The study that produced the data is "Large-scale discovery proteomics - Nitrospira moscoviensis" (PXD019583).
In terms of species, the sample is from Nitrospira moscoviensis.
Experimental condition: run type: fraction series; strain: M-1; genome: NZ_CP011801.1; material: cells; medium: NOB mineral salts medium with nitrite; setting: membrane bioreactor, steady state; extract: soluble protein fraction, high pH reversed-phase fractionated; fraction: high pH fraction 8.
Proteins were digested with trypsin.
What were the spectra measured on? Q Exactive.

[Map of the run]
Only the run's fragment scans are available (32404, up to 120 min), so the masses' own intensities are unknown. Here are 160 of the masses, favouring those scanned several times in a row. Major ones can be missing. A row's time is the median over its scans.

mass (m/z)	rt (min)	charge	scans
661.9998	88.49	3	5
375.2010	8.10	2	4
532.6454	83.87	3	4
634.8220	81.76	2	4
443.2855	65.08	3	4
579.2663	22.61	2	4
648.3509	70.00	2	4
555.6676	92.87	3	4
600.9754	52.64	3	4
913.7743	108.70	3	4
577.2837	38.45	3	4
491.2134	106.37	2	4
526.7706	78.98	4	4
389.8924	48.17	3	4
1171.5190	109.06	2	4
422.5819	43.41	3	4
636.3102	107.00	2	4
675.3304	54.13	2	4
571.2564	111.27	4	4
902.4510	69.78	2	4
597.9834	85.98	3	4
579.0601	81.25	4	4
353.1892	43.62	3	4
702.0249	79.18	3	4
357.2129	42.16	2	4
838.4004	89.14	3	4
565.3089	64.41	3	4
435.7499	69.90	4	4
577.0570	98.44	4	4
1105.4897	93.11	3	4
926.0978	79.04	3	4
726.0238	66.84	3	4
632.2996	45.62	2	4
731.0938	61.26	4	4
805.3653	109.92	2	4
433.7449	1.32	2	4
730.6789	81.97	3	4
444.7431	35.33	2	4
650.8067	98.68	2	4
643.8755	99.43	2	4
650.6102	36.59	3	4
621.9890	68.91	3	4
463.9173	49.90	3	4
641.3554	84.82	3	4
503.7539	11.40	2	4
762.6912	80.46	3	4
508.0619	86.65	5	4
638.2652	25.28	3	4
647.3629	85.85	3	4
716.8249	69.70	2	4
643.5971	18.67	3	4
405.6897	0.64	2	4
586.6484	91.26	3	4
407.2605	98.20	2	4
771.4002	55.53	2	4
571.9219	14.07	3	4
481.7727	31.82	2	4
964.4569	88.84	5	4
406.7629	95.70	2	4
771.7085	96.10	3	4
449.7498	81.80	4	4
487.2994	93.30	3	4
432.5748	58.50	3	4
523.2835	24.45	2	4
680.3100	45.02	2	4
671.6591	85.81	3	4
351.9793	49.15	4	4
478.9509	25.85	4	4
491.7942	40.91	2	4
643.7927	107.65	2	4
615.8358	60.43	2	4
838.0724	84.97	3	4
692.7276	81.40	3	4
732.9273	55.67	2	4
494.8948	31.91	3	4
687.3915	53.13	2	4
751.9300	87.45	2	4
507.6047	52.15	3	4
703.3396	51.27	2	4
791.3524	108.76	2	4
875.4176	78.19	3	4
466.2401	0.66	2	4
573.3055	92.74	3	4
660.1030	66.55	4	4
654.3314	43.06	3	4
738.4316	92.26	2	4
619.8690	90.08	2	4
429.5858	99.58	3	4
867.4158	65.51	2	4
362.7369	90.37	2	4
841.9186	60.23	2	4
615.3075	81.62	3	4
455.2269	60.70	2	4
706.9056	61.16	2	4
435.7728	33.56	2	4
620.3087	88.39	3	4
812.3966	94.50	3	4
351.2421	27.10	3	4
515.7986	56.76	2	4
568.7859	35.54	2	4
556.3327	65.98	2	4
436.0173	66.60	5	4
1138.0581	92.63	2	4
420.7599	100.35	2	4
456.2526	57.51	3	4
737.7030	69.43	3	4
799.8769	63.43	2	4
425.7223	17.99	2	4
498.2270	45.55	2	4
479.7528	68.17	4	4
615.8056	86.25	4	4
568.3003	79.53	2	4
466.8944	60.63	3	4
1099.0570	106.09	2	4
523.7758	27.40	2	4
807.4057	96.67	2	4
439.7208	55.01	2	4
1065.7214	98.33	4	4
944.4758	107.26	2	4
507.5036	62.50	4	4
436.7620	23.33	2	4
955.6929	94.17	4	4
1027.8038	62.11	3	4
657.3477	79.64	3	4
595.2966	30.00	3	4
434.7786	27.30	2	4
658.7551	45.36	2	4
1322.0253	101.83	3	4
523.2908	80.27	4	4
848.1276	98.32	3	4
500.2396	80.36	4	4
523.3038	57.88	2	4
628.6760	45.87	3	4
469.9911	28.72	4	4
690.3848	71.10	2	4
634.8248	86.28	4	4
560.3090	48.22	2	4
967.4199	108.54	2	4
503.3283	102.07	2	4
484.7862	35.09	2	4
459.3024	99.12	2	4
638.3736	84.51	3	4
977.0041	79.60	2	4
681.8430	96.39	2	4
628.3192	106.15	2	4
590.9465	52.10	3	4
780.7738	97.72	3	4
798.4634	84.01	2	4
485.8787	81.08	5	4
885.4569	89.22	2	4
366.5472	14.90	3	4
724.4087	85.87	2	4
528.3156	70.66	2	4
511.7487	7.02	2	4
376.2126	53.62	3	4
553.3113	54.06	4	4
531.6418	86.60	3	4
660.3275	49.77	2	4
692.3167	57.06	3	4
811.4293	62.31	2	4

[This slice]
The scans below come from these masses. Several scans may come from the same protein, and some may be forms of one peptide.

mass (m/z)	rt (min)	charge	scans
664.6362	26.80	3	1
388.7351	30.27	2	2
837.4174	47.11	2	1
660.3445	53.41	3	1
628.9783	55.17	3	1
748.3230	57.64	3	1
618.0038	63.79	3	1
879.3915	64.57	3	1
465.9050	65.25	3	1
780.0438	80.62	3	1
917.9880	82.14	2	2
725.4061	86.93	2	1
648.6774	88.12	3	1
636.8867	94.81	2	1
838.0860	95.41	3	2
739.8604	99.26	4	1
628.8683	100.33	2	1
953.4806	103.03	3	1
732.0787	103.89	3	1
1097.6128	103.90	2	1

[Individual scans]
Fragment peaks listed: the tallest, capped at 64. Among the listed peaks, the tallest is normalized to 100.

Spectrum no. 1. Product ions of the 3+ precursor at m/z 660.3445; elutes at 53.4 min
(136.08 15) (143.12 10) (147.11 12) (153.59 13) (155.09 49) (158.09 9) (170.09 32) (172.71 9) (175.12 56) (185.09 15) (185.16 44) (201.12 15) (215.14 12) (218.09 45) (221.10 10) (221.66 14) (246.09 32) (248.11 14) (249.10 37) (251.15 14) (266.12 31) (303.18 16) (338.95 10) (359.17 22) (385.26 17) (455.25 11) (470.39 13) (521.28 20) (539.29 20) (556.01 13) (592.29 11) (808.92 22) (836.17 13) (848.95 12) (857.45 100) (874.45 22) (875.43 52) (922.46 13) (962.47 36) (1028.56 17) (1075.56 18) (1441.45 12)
Explained peaks:
y1: 175.12
y3: 303.18
y9: 1028.56
y14^2: 808.92
y15^2: 857.45
b2: 266.12
b15^2: 874.45
y1-17: 158.09
y15-17^2: 848.95
b2-18: 248.11
b2-17: 249.10
Candidate sequences: {"HQPPFTSRPWVLTEAGR": "high, 90%"}
Protein: Pressure-regulated protein (NITMOv2_1000, A0A0K2GA32)

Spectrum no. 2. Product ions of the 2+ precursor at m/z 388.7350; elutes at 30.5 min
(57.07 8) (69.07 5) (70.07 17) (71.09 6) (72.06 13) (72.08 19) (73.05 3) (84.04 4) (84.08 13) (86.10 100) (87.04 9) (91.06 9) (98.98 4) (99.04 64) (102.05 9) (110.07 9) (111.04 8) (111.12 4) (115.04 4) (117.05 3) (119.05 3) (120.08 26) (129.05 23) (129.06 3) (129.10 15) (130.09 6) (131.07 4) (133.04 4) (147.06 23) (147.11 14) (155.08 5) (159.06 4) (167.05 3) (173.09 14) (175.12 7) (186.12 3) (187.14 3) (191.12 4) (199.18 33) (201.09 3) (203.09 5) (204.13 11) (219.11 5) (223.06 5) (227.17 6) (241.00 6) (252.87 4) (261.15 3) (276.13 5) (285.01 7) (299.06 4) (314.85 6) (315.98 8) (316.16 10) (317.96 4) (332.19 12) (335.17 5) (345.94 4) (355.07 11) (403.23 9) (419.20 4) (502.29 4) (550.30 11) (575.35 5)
Explained peaks:
y1: 147.11
y2: 204.13
y4: 332.19
y5: 403.23
y6: 550.30
b2: 227.17
y1-18: 129.10
y1-17: 130.09
y2-18: 186.12
a2: 199.18
int FAG: 276.13
immonium K-17: 84.08
immonium L/I: 86.10
immonium F: 120.08
Candidate sequences: {"LIFAGAGK": "low, 50%", "LIFAAGGK": "low, 45%"}
Protein: Pup deamidase/depupylase (dop, A0A0K2GGI6), if the peptide is right

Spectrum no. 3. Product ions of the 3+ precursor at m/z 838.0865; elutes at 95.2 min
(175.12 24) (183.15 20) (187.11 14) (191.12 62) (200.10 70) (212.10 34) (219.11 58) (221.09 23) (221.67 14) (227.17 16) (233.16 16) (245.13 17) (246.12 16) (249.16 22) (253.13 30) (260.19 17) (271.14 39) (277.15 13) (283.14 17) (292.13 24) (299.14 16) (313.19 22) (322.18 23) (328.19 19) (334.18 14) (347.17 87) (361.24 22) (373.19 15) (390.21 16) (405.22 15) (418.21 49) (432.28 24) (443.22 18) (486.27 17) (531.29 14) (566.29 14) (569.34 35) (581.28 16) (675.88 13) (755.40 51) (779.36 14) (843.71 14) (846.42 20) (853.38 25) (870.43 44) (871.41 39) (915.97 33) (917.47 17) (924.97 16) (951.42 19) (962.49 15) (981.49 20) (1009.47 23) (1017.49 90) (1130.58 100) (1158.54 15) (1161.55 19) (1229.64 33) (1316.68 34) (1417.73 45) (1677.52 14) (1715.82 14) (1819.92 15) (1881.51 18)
Explained peaks:
y2: 260.19
y3: 361.24
y4: 432.28
y5: 569.34
y7: 755.40
y8: 870.43
y9: 1017.49
y10: 1130.58
y11: 1229.64
y12: 1316.68
y13: 1417.73
b2: 219.11
b3: 347.17
b4: 418.21
b5: 531.29
a2: 191.12
a4: 390.21
int SV: 187.11
int AQ: 200.10
int YG: 221.09
int LY-28: 249.16
int AQA: 271.14
int LY: 277.15
int YGA: 292.13
int QAL: 313.19
int LYG: 334.18
Candidate sequences: {"FAQALYGASWTSVLFDGEHATIK": "very high, 99%"}
Protein: Pup deamidase/depupylase (dop, A0A0K2GGI6)

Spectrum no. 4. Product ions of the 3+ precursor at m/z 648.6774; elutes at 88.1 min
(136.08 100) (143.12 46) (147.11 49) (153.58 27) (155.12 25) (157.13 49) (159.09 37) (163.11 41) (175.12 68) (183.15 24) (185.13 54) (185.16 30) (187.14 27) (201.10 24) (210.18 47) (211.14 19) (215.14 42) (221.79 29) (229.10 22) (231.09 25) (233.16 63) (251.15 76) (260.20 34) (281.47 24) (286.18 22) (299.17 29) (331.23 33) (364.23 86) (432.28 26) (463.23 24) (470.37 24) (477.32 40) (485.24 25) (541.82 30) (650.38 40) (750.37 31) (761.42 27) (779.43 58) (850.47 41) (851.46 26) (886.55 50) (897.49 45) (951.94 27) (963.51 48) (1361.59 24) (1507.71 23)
Explained peaks:
y1: 147.11
y2: 260.20
y3: 331.23
y4: 432.28
y6: 650.38
y7: 779.43
y8: 850.47
b2: 251.15
b3: 364.23
b4: 477.32
b9: 963.51
y7-18: 761.42
int TAL: 286.18
Candidate sequences: {"IHLLLGDSNMAEFATALK": "very high, 99%"}
Protein: Pup--protein ligase (NITMOv2_0805, A0A0K2G8H4)

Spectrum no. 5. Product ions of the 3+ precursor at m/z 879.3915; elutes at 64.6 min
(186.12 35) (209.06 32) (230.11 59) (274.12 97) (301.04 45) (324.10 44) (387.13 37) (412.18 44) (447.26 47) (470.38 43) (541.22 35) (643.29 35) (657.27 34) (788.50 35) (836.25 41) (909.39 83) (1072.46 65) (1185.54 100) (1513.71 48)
Explained peaks:
y4: 447.26
y8: 909.39
y9: 1072.46
y10: 1185.54
y13: 1513.71
b2: 274.12
int GK: 186.12
int TQ: 230.11
int YC[+57.0215]: 324.10
int C[+57.0215]PE: 387.13
int PEAN: 412.18
Candidate sequences: {"LC[+57.0215]TQYC[+57.0215]PEANTILYSDEMGKDK": "high, 90%"}
Protein: 2-oxoglutarate:ferredoxin oxidoreductase, epsilon subunit (forE, A0A0K2G817)

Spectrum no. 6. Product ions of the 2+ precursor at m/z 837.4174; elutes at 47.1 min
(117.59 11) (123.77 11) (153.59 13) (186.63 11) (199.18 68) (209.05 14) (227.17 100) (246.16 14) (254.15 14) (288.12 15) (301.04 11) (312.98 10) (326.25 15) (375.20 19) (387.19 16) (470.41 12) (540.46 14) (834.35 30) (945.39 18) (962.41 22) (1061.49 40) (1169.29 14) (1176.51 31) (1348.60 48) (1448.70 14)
Explained peaks:
y2: 246.16
y3: 375.20
y7: 834.35
y8: 962.41
y9: 1061.49
y10: 1176.51
y12: 1348.60
b2: 227.17
b3: 326.25
y8-17: 945.39
a2: 199.18
int TAD: 288.12
int VTAD: 387.19
Candidate sequences: {"ILVTADVQNTEDEAR": "very high, 99%"}
Protein: DUF218 domain-containing protein (NITMOv2_4013, A0A0K2GIF6)

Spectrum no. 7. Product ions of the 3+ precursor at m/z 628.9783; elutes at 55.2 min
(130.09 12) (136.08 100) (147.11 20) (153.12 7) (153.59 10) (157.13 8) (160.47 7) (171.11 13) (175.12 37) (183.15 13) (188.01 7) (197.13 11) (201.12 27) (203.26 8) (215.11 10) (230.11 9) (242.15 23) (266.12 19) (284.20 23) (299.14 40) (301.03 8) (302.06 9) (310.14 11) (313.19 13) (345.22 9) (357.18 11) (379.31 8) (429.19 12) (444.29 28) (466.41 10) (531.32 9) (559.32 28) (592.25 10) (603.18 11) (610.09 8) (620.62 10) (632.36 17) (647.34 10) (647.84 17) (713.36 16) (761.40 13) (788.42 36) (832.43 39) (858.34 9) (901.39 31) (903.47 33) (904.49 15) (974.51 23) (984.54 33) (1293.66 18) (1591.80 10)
Explained peaks:
y1: 175.12
y3: 345.22
y4: 444.29
y5: 559.32
y7: 788.42
y9: 984.54
y12: 1293.66
y12^2: 647.34
b5: 592.25
b8: 901.39
y2-17: 215.11
a2: 299.14
int PV: 197.13
int VT: 201.12
int TQ: 230.11
int GAH: 266.12
int PPD: 310.14
int YGAH: 429.19
immonium Y: 136.08
Candidate sequences: {"YYGAHPPDPVTQDVLGR": "high, 90%"}
Protein: Pup deamidase/depupylase (dop, A0A0K2GGI6)
Probably mixed in: LGLAAAETGDLVK (2+, m/z 629.35): y1 147.11, b2 171.11, b3 284.20, y6 632.36, y7 761.40, y8 832.43, y9 903.47, y10 974.51

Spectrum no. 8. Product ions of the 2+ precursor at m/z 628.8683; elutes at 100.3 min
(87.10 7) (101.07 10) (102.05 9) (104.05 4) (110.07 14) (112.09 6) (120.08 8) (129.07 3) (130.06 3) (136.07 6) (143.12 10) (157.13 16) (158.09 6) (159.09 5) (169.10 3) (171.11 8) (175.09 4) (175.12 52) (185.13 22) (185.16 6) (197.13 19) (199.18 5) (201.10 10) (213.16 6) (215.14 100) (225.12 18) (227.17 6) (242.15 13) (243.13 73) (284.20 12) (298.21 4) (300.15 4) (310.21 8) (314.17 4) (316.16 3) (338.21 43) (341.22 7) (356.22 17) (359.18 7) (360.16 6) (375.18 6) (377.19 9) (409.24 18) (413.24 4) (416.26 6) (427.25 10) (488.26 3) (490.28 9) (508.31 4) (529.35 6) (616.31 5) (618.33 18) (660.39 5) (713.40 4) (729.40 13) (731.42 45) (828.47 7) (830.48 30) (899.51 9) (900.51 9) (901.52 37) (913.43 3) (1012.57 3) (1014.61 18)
Explained peaks:
y10: 1014.61
b2: 243.13
b3: 300.15
b4: 413.24
b2-18: 225.12
b10-17^2: 490.28
a1: 102.05
a2: 215.14
int GLA: 242.15
int LGL: 284.20
int VGLA: 341.22
immonium R-17: 112.09
Candidate sequences: {"ELGLSRVGLANK": "low, 40%"}
Protein: Hydrogenase transcriptional regulatory protein (hoxA, A0A088N9I8), if the peptide is right

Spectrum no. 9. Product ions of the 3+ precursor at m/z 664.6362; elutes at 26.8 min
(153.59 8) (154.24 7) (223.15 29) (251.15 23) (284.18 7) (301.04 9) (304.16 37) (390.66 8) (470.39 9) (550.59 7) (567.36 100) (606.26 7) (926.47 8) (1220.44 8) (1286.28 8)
Explained peaks:
y2: 304.16
y11^2: 606.26
b2: 251.15
a2: 223.15
Candidate sequences: {"HLLAC[+57.0215]GGAPETDHAAADER with an M+1 precursor": "low, 60%"}
Protein: Pup--protein ligase (NITMOv2_0805, A0A0K2G8H4), if the peptide is right

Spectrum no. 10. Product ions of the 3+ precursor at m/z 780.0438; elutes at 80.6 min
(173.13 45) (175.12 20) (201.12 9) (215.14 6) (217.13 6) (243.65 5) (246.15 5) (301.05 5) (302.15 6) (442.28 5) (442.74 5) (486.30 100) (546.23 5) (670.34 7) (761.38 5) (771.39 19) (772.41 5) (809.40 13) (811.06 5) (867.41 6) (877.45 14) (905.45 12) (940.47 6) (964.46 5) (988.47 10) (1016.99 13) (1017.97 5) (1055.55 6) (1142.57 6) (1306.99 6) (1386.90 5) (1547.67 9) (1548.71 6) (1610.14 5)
Explained peaks: no ion series assigned
Candidate sequences: none found

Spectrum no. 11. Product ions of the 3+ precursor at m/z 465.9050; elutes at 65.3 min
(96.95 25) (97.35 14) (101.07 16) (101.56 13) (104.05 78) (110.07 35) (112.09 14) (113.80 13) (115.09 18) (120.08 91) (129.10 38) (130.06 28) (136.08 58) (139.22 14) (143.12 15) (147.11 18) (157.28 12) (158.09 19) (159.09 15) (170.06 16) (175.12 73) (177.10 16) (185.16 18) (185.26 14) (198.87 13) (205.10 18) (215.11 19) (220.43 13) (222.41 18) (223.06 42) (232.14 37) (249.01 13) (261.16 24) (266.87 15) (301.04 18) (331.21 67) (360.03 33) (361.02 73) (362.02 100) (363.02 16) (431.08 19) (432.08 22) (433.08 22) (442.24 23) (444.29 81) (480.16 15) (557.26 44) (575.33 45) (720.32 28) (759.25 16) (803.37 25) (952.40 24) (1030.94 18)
Explained peaks:
y1: 175.12
y2: 232.14
y3: 331.21
y4: 444.29
y5: 575.33
b4: 442.24
b5: 557.26
b6: 720.32
b8: 952.40
y1-17: 158.09
y2-17: 215.11
b7-18: 803.37
immonium M: 104.05
immonium R-17: 112.09
immonium Y: 136.08
Candidate sequences: {"DLRGDYTMLVGR": "very high, 99%"}
Protein: Pup--protein ligase (NITMOv2_0805, A0A0K2G8H4)

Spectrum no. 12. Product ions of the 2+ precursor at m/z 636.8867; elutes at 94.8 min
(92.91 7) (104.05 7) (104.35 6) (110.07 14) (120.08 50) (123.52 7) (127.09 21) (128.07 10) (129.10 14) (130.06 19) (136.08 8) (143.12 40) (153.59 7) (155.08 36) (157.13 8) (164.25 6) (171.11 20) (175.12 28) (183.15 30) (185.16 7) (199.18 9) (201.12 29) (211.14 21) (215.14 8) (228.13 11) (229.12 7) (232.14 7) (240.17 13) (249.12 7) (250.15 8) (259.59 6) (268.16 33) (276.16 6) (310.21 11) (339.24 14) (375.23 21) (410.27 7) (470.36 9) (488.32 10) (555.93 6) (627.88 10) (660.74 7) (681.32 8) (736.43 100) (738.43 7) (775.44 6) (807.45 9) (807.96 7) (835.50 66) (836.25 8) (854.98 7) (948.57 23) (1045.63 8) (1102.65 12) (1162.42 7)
Explained peaks:
y1: 175.12
y2: 276.16
y3: 375.23
y4: 488.32
y6: 736.43
y7: 835.50
y8: 948.57
y9: 1045.63
y10: 1102.65
b2: 171.11
b3: 228.13
a2: 143.12
precursor-18^2: 627.88
int GP-28: 127.09
int GP: 155.08
int PL-28: 183.15
int VT: 201.12
int PL: 211.14
int TF: 249.12
int LGP: 268.16
int PLV: 310.21
immonium F: 120.08
Candidate sequences: {"GLGPLVTFLVTR": "very high, 99%"}
Protein: Pup--protein ligase (NITMOv2_0805, A0A0K2G8H4)

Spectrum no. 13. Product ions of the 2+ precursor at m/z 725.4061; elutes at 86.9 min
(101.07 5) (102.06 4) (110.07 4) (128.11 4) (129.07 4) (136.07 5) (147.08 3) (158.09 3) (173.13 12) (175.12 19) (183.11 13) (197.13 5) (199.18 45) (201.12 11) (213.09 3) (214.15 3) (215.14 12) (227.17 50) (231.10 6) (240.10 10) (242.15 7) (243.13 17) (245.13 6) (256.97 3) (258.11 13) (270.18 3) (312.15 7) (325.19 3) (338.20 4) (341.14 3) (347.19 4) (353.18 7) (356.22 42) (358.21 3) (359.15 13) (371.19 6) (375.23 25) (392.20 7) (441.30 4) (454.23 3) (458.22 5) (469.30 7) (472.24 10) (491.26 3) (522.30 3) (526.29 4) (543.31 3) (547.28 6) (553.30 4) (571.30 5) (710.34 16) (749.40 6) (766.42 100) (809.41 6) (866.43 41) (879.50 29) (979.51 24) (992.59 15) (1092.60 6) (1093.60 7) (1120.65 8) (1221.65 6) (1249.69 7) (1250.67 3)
Explained peaks:
y1: 175.12
y3: 375.23
y4: 522.30
y6: 766.42
y7: 879.50
y8: 992.59
y9: 1120.65
y10: 1249.69
b2: 201.12
b4: 458.22
b5: 571.30
y1-17: 158.09
y3-17: 358.21
y6-17: 749.40
b2-18: 183.11
b3-18: 312.15
b5-18: 553.30
a2: 173.13
a5: 543.31
int TEQ-18: 341.14
int EQL-18: 353.18
int TEQ: 359.15
int EQL: 371.19
int PFF: 392.20
int TEQL: 472.24
int PFFV: 491.26
immonium Q: 101.07
immonium E: 102.06
Candidate sequences: {"VTEQLIPFFVTR": "very high, 99%"}
Protein: Pup--protein ligase (pafA, A0A0K2GG80)
Probably mixed in: LLEIIGVYGDSLR (2+, m/z 724.41): b2 227.17, b3 356.22, b4 469.30, y5 547.28, y6 710.34, y7 809.41, y8 866.43, y9 979.51, y10 1092.60, y11 1221.65

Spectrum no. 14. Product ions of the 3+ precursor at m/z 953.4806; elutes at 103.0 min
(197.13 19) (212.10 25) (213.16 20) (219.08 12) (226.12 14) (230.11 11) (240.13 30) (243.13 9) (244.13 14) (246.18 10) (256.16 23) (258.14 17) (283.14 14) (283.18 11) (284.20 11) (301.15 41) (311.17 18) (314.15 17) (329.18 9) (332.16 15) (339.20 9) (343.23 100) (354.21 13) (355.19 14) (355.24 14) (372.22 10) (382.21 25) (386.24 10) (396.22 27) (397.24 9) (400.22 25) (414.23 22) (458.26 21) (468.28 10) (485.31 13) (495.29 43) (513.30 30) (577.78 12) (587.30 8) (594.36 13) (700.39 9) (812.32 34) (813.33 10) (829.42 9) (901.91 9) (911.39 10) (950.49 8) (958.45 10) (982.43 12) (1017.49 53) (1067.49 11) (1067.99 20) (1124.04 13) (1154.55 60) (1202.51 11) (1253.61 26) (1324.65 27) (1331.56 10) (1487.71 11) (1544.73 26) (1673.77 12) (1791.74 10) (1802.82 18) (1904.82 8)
Explained peaks:
y2: 246.18
y3: 343.23
y4: 458.26
y5: 587.30
y6: 700.39
y7: 829.42
y9: 1017.49
y10: 1154.55
y10^2: 577.78
y11: 1253.61
y12: 1324.65
y13: 1487.71
y14: 1544.73
y15: 1673.77
y16: 1802.82
y16^2: 901.91
y17^2: 958.45
y19^2: 1067.49
y20^2: 1124.04
b3: 258.14
b4: 329.18
b5: 400.22
b6: 513.30
b3-18: 240.13
b4-18: 311.17
b5-18: 382.21
b6-18: 495.29
b7-18: 594.36
a5: 372.22
a6: 485.31
int PV: 197.13
int GTA-18: 212.10
int LV: 213.16
int SM: 219.08
int TAA-18: 226.12
int GTA: 230.11
int IE: 243.13
int TAA: 244.13
int AAL: 256.16
int ALV: 284.20
int GTAA: 301.15
int LSM-18: 314.15
int LSM: 332.16
y19^2 M+1: 1067.99
Candidate sequences: {"VGTAALVLSMIEEGYAVHGMELEDPVK": "very high, 99%"}
Protein: Pup--protein ligase (pafA, A0A0K2GG80)

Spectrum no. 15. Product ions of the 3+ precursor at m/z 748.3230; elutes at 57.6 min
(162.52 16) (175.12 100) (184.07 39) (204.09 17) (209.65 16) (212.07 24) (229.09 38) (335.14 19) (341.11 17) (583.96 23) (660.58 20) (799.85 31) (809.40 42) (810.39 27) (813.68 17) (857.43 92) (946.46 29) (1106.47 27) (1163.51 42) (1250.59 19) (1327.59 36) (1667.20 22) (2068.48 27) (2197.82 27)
Explained peaks:
y1: 175.12
y6: 809.40
y7: 946.46
y8: 1106.47
y9: 1163.51
y13^2: 799.85
b2: 229.09
b2-17: 212.07
Candidate sequences: {"NNTDSLGNTYGC[+57.0215]HENFLMR": "high, 90%"}
Protein: Pup--protein ligase (pafA, A0A0K2GG80)

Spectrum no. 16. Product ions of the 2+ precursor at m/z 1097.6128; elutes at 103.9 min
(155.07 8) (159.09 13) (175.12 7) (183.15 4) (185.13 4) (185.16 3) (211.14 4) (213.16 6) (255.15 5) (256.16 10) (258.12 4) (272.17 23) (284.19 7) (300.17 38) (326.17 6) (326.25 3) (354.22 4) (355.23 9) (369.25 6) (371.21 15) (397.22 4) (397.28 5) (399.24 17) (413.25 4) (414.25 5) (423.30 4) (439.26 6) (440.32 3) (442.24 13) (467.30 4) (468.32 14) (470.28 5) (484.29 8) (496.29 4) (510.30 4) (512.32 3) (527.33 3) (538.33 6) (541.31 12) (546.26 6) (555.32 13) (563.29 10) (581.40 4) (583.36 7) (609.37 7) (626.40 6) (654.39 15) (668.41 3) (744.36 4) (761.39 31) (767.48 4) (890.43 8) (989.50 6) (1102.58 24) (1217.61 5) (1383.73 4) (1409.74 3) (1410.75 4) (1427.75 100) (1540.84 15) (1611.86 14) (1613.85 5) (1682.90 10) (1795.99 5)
Explained peaks:
y1: 175.12
y4: 563.29
y6: 761.39
y7: 890.43
y8: 989.50
y9: 1102.58
y10: 1217.61
y12: 1427.75
y13: 1540.84
y14: 1611.86
y15: 1682.90
y16: 1795.99
b2: 300.17
b3: 399.24
b4: 512.32
b5: 583.36
b6: 654.39
b7: 767.48
y4-17: 546.26
y6-17: 744.36
y12-18: 1409.74
a2: 272.17
a6: 626.40
int LP-28: 183.15
int LA: 185.13
int LV-28: 185.16
int LP: 211.14
int LV: 213.16
int LAA: 256.16
int VLA: 284.19
int PID: 326.17
int VLAA: 355.23
int LAAL: 369.25
int LVLA: 397.28
int LPID: 439.26
immonium W: 159.09
y12-18 M+1: 1410.75
Candidate sequences: {"WLVLAALPIDLVEPTPYQR": "very high, 99%"}
Protein: ParB-like N-terminal domain-containing protein (NITMOv2_0036, A0A0K2G6C6)

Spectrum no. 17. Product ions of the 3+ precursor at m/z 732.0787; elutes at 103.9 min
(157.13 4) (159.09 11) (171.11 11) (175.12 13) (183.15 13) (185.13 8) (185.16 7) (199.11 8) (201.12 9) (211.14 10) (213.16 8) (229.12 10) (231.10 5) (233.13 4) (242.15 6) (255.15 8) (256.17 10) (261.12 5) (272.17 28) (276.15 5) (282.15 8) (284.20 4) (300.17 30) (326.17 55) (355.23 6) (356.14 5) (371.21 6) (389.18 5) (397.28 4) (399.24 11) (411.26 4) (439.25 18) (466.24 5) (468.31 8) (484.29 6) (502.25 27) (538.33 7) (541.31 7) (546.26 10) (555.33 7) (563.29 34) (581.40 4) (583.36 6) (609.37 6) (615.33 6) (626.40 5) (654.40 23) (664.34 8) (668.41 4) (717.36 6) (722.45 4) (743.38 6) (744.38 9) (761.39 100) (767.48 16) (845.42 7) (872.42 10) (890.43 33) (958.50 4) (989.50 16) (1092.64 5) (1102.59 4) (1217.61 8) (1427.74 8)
Same neutral mass as scan 16, at another charge and at about the same time. Shared peaks include scan 16's y1, y4, y6, y7, y8, y9, y10 and y12.
Explained peaks:
y1: 175.12
y3: 466.24
y4: 563.29
y4^2: 282.15
y5: 664.34
y6: 761.39
y7: 890.43
y8: 989.50
y9: 1102.59
y10: 1217.61
y12: 1427.74
b2: 300.17
b3: 399.24
b5: 583.36
b6: 654.40
b7: 767.48
b10: 1092.64
y4-17: 546.26
y6-18: 743.38
y7-18: 872.42
a2: 272.17
a6: 626.40
int LA-28: 157.13
int PT-28: 171.11
int LP-28: 183.15
int LA: 185.13
int LV-28: 185.16
int PT: 199.11
int ID-28: 201.12
int LP: 211.14
int LV: 213.16
int ID: 229.12
int PY-28: 233.13
int LAA: 256.17
int PY: 261.12
int VLA: 284.20
int PID: 326.17
int VLAA: 355.23
int PYQ: 389.18
int LVLA: 397.28
int LPID: 439.25
immonium W: 159.09
Candidate sequences: {"WLVLAALPIDLVEPTPYQR": "very high, 99%"}
Protein: ParB-like N-terminal domain-containing protein (NITMOv2_0036, A0A0K2G6C6)

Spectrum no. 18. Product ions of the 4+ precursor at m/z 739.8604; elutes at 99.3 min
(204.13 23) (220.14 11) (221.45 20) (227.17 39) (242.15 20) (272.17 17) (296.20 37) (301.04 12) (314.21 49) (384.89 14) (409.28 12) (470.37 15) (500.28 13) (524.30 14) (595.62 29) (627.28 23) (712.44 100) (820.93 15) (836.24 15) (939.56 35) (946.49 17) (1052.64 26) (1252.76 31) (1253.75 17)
Explained peaks: no ion series assigned
Candidate sequences: not identified
Several fragments fit a peptide of similar m/z: IISLLNLPAVLQGK (2+, m/z 739.97): y2 204.13, b2 227.17, b3 314.21, y7 712.44, y9 939.56, y10 1052.64, y12 1252.76

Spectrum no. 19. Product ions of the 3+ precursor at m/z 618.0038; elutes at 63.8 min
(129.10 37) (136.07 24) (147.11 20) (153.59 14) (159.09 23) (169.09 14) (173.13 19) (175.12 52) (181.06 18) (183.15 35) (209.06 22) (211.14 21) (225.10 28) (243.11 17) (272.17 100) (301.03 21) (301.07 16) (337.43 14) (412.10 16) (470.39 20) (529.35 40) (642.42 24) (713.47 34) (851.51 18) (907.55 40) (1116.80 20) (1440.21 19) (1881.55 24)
Explained peaks:
y1: 175.12
y5: 529.35
y6: 642.42
y7: 713.47
y9: 907.55
b2: 243.11
b2-18: 225.10
Candidate sequences: {"QNLSSSQSLGHALGLALR": "high, 90%"}
Protein: Putative Proteasome, alpha subunit (NITMOv2_0804, A0A0K2G8P9)

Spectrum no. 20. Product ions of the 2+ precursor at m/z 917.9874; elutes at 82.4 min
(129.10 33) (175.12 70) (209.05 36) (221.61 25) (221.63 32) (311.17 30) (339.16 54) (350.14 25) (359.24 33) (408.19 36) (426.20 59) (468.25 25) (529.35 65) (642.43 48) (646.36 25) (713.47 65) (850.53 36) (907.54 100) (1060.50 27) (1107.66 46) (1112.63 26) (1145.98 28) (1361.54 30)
Relative to scan 19, the neutral mass is about 17.03 Da lighter. The peaks in common include that scan's y1, y5, y6, y7 and y9.
Explained peaks:
y1: 175.12
y3: 359.24
y5: 529.35
y6: 642.43
y7: 713.47
y8: 850.53
y9: 907.54
y11: 1107.66
b3: 339.16
b4: 426.20
b2-17: 209.05
b4-18: 408.19
a3: 311.17
Candidate sequences: {"[-17.0265]-QNLSSSQSLGHALGLALR": "very high, 99%"}
Protein: Putative Proteasome, alpha subunit (NITMOv2_0804, A0A0K2G8P9)

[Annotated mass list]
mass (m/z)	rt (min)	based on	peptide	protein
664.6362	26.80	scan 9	HLLAC[+57.0215]GGAPETDHAAADER with an M+1 precursor (uncertain)	Pup--protein ligase (A0A0K2G8H4), if the peptide is right
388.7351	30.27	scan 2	LIFAGAGK (uncertain)	dop, if the peptide is right
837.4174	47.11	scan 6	ILVTADVQNTEDEAR	DUF218 domain-containing protein (A0A0K2GIF6)
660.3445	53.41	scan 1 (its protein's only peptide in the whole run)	HQPPFTSRPWVLTEAGR	Pressure-regulated protein (A0A0K2GA32) (rests on one peptide)
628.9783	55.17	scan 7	YYGAHPPDPVTQDVLGR	dop
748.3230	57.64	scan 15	NNTDSLGNTYGC[+57.0215]HENFLMR	pafA
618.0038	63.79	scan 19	QNLSSSQSLGHALGLALR	Putative Proteasome, alpha subunit (A0A0K2G8P9)
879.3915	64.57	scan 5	LC[+57.0215]TQYC[+57.0215]PEANTILYSDEMGKDK	forE
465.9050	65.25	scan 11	DLRGDYTMLVGR	Pup--protein ligase (A0A0K2G8H4)
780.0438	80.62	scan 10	not assigned	-
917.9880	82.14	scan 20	[-17.0265]-QNLSSSQSLGHALGLALR	Putative Proteasome, alpha subunit (A0A0K2G8P9)
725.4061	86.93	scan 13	VTEQLIPFFVTR	pafA
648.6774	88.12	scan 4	IHLLLGDSNMAEFATALK	Pup--protein ligase (A0A0K2G8H4)
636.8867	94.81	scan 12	GLGPLVTFLVTR	Pup--protein ligase (A0A0K2G8H4)
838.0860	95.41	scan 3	FAQALYGASWTSVLFDGEHATIK	dop
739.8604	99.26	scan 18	not assigned	-
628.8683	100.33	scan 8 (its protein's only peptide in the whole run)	ELGLSRVGLANK (only a guess)	hoxA, if the peptide is right (rests on one peptide)
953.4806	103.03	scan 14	VGTAALVLSMIEEGYAVHGMELEDPVK	pafA
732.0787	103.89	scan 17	WLVLAALPIDLVEPTPYQR	ParB-like N-terminal domain-containing protein (A0A0K2G6C6)
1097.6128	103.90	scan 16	WLVLAALPIDLVEPTPYQR	ParB-like N-terminal domain-containing protein (A0A0K2G6C6)

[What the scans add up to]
- Scans 3 and 7: 2 peptides of Pup deamidase/depupylase (dop, A0A0K2GGI6). These scans cover residues 326-342 and 444-466 of its 500 residues. Scan 2 may belong here too.
- Scans 4, 11 and 12: 3 peptides of Pup--protein ligase (NITMOv2_0805, A0A0K2G8H4). These scans cover residues 149-160, 242-259 and 346-357 of its 498 residues. Scan 9 may belong here too.
- Scans 13, 14 and 15: 3 peptides of Pup--protein ligase (pafA, A0A0K2GG80). These scans cover residues 111-129, 137-148 and 224-250 of its 458 residues.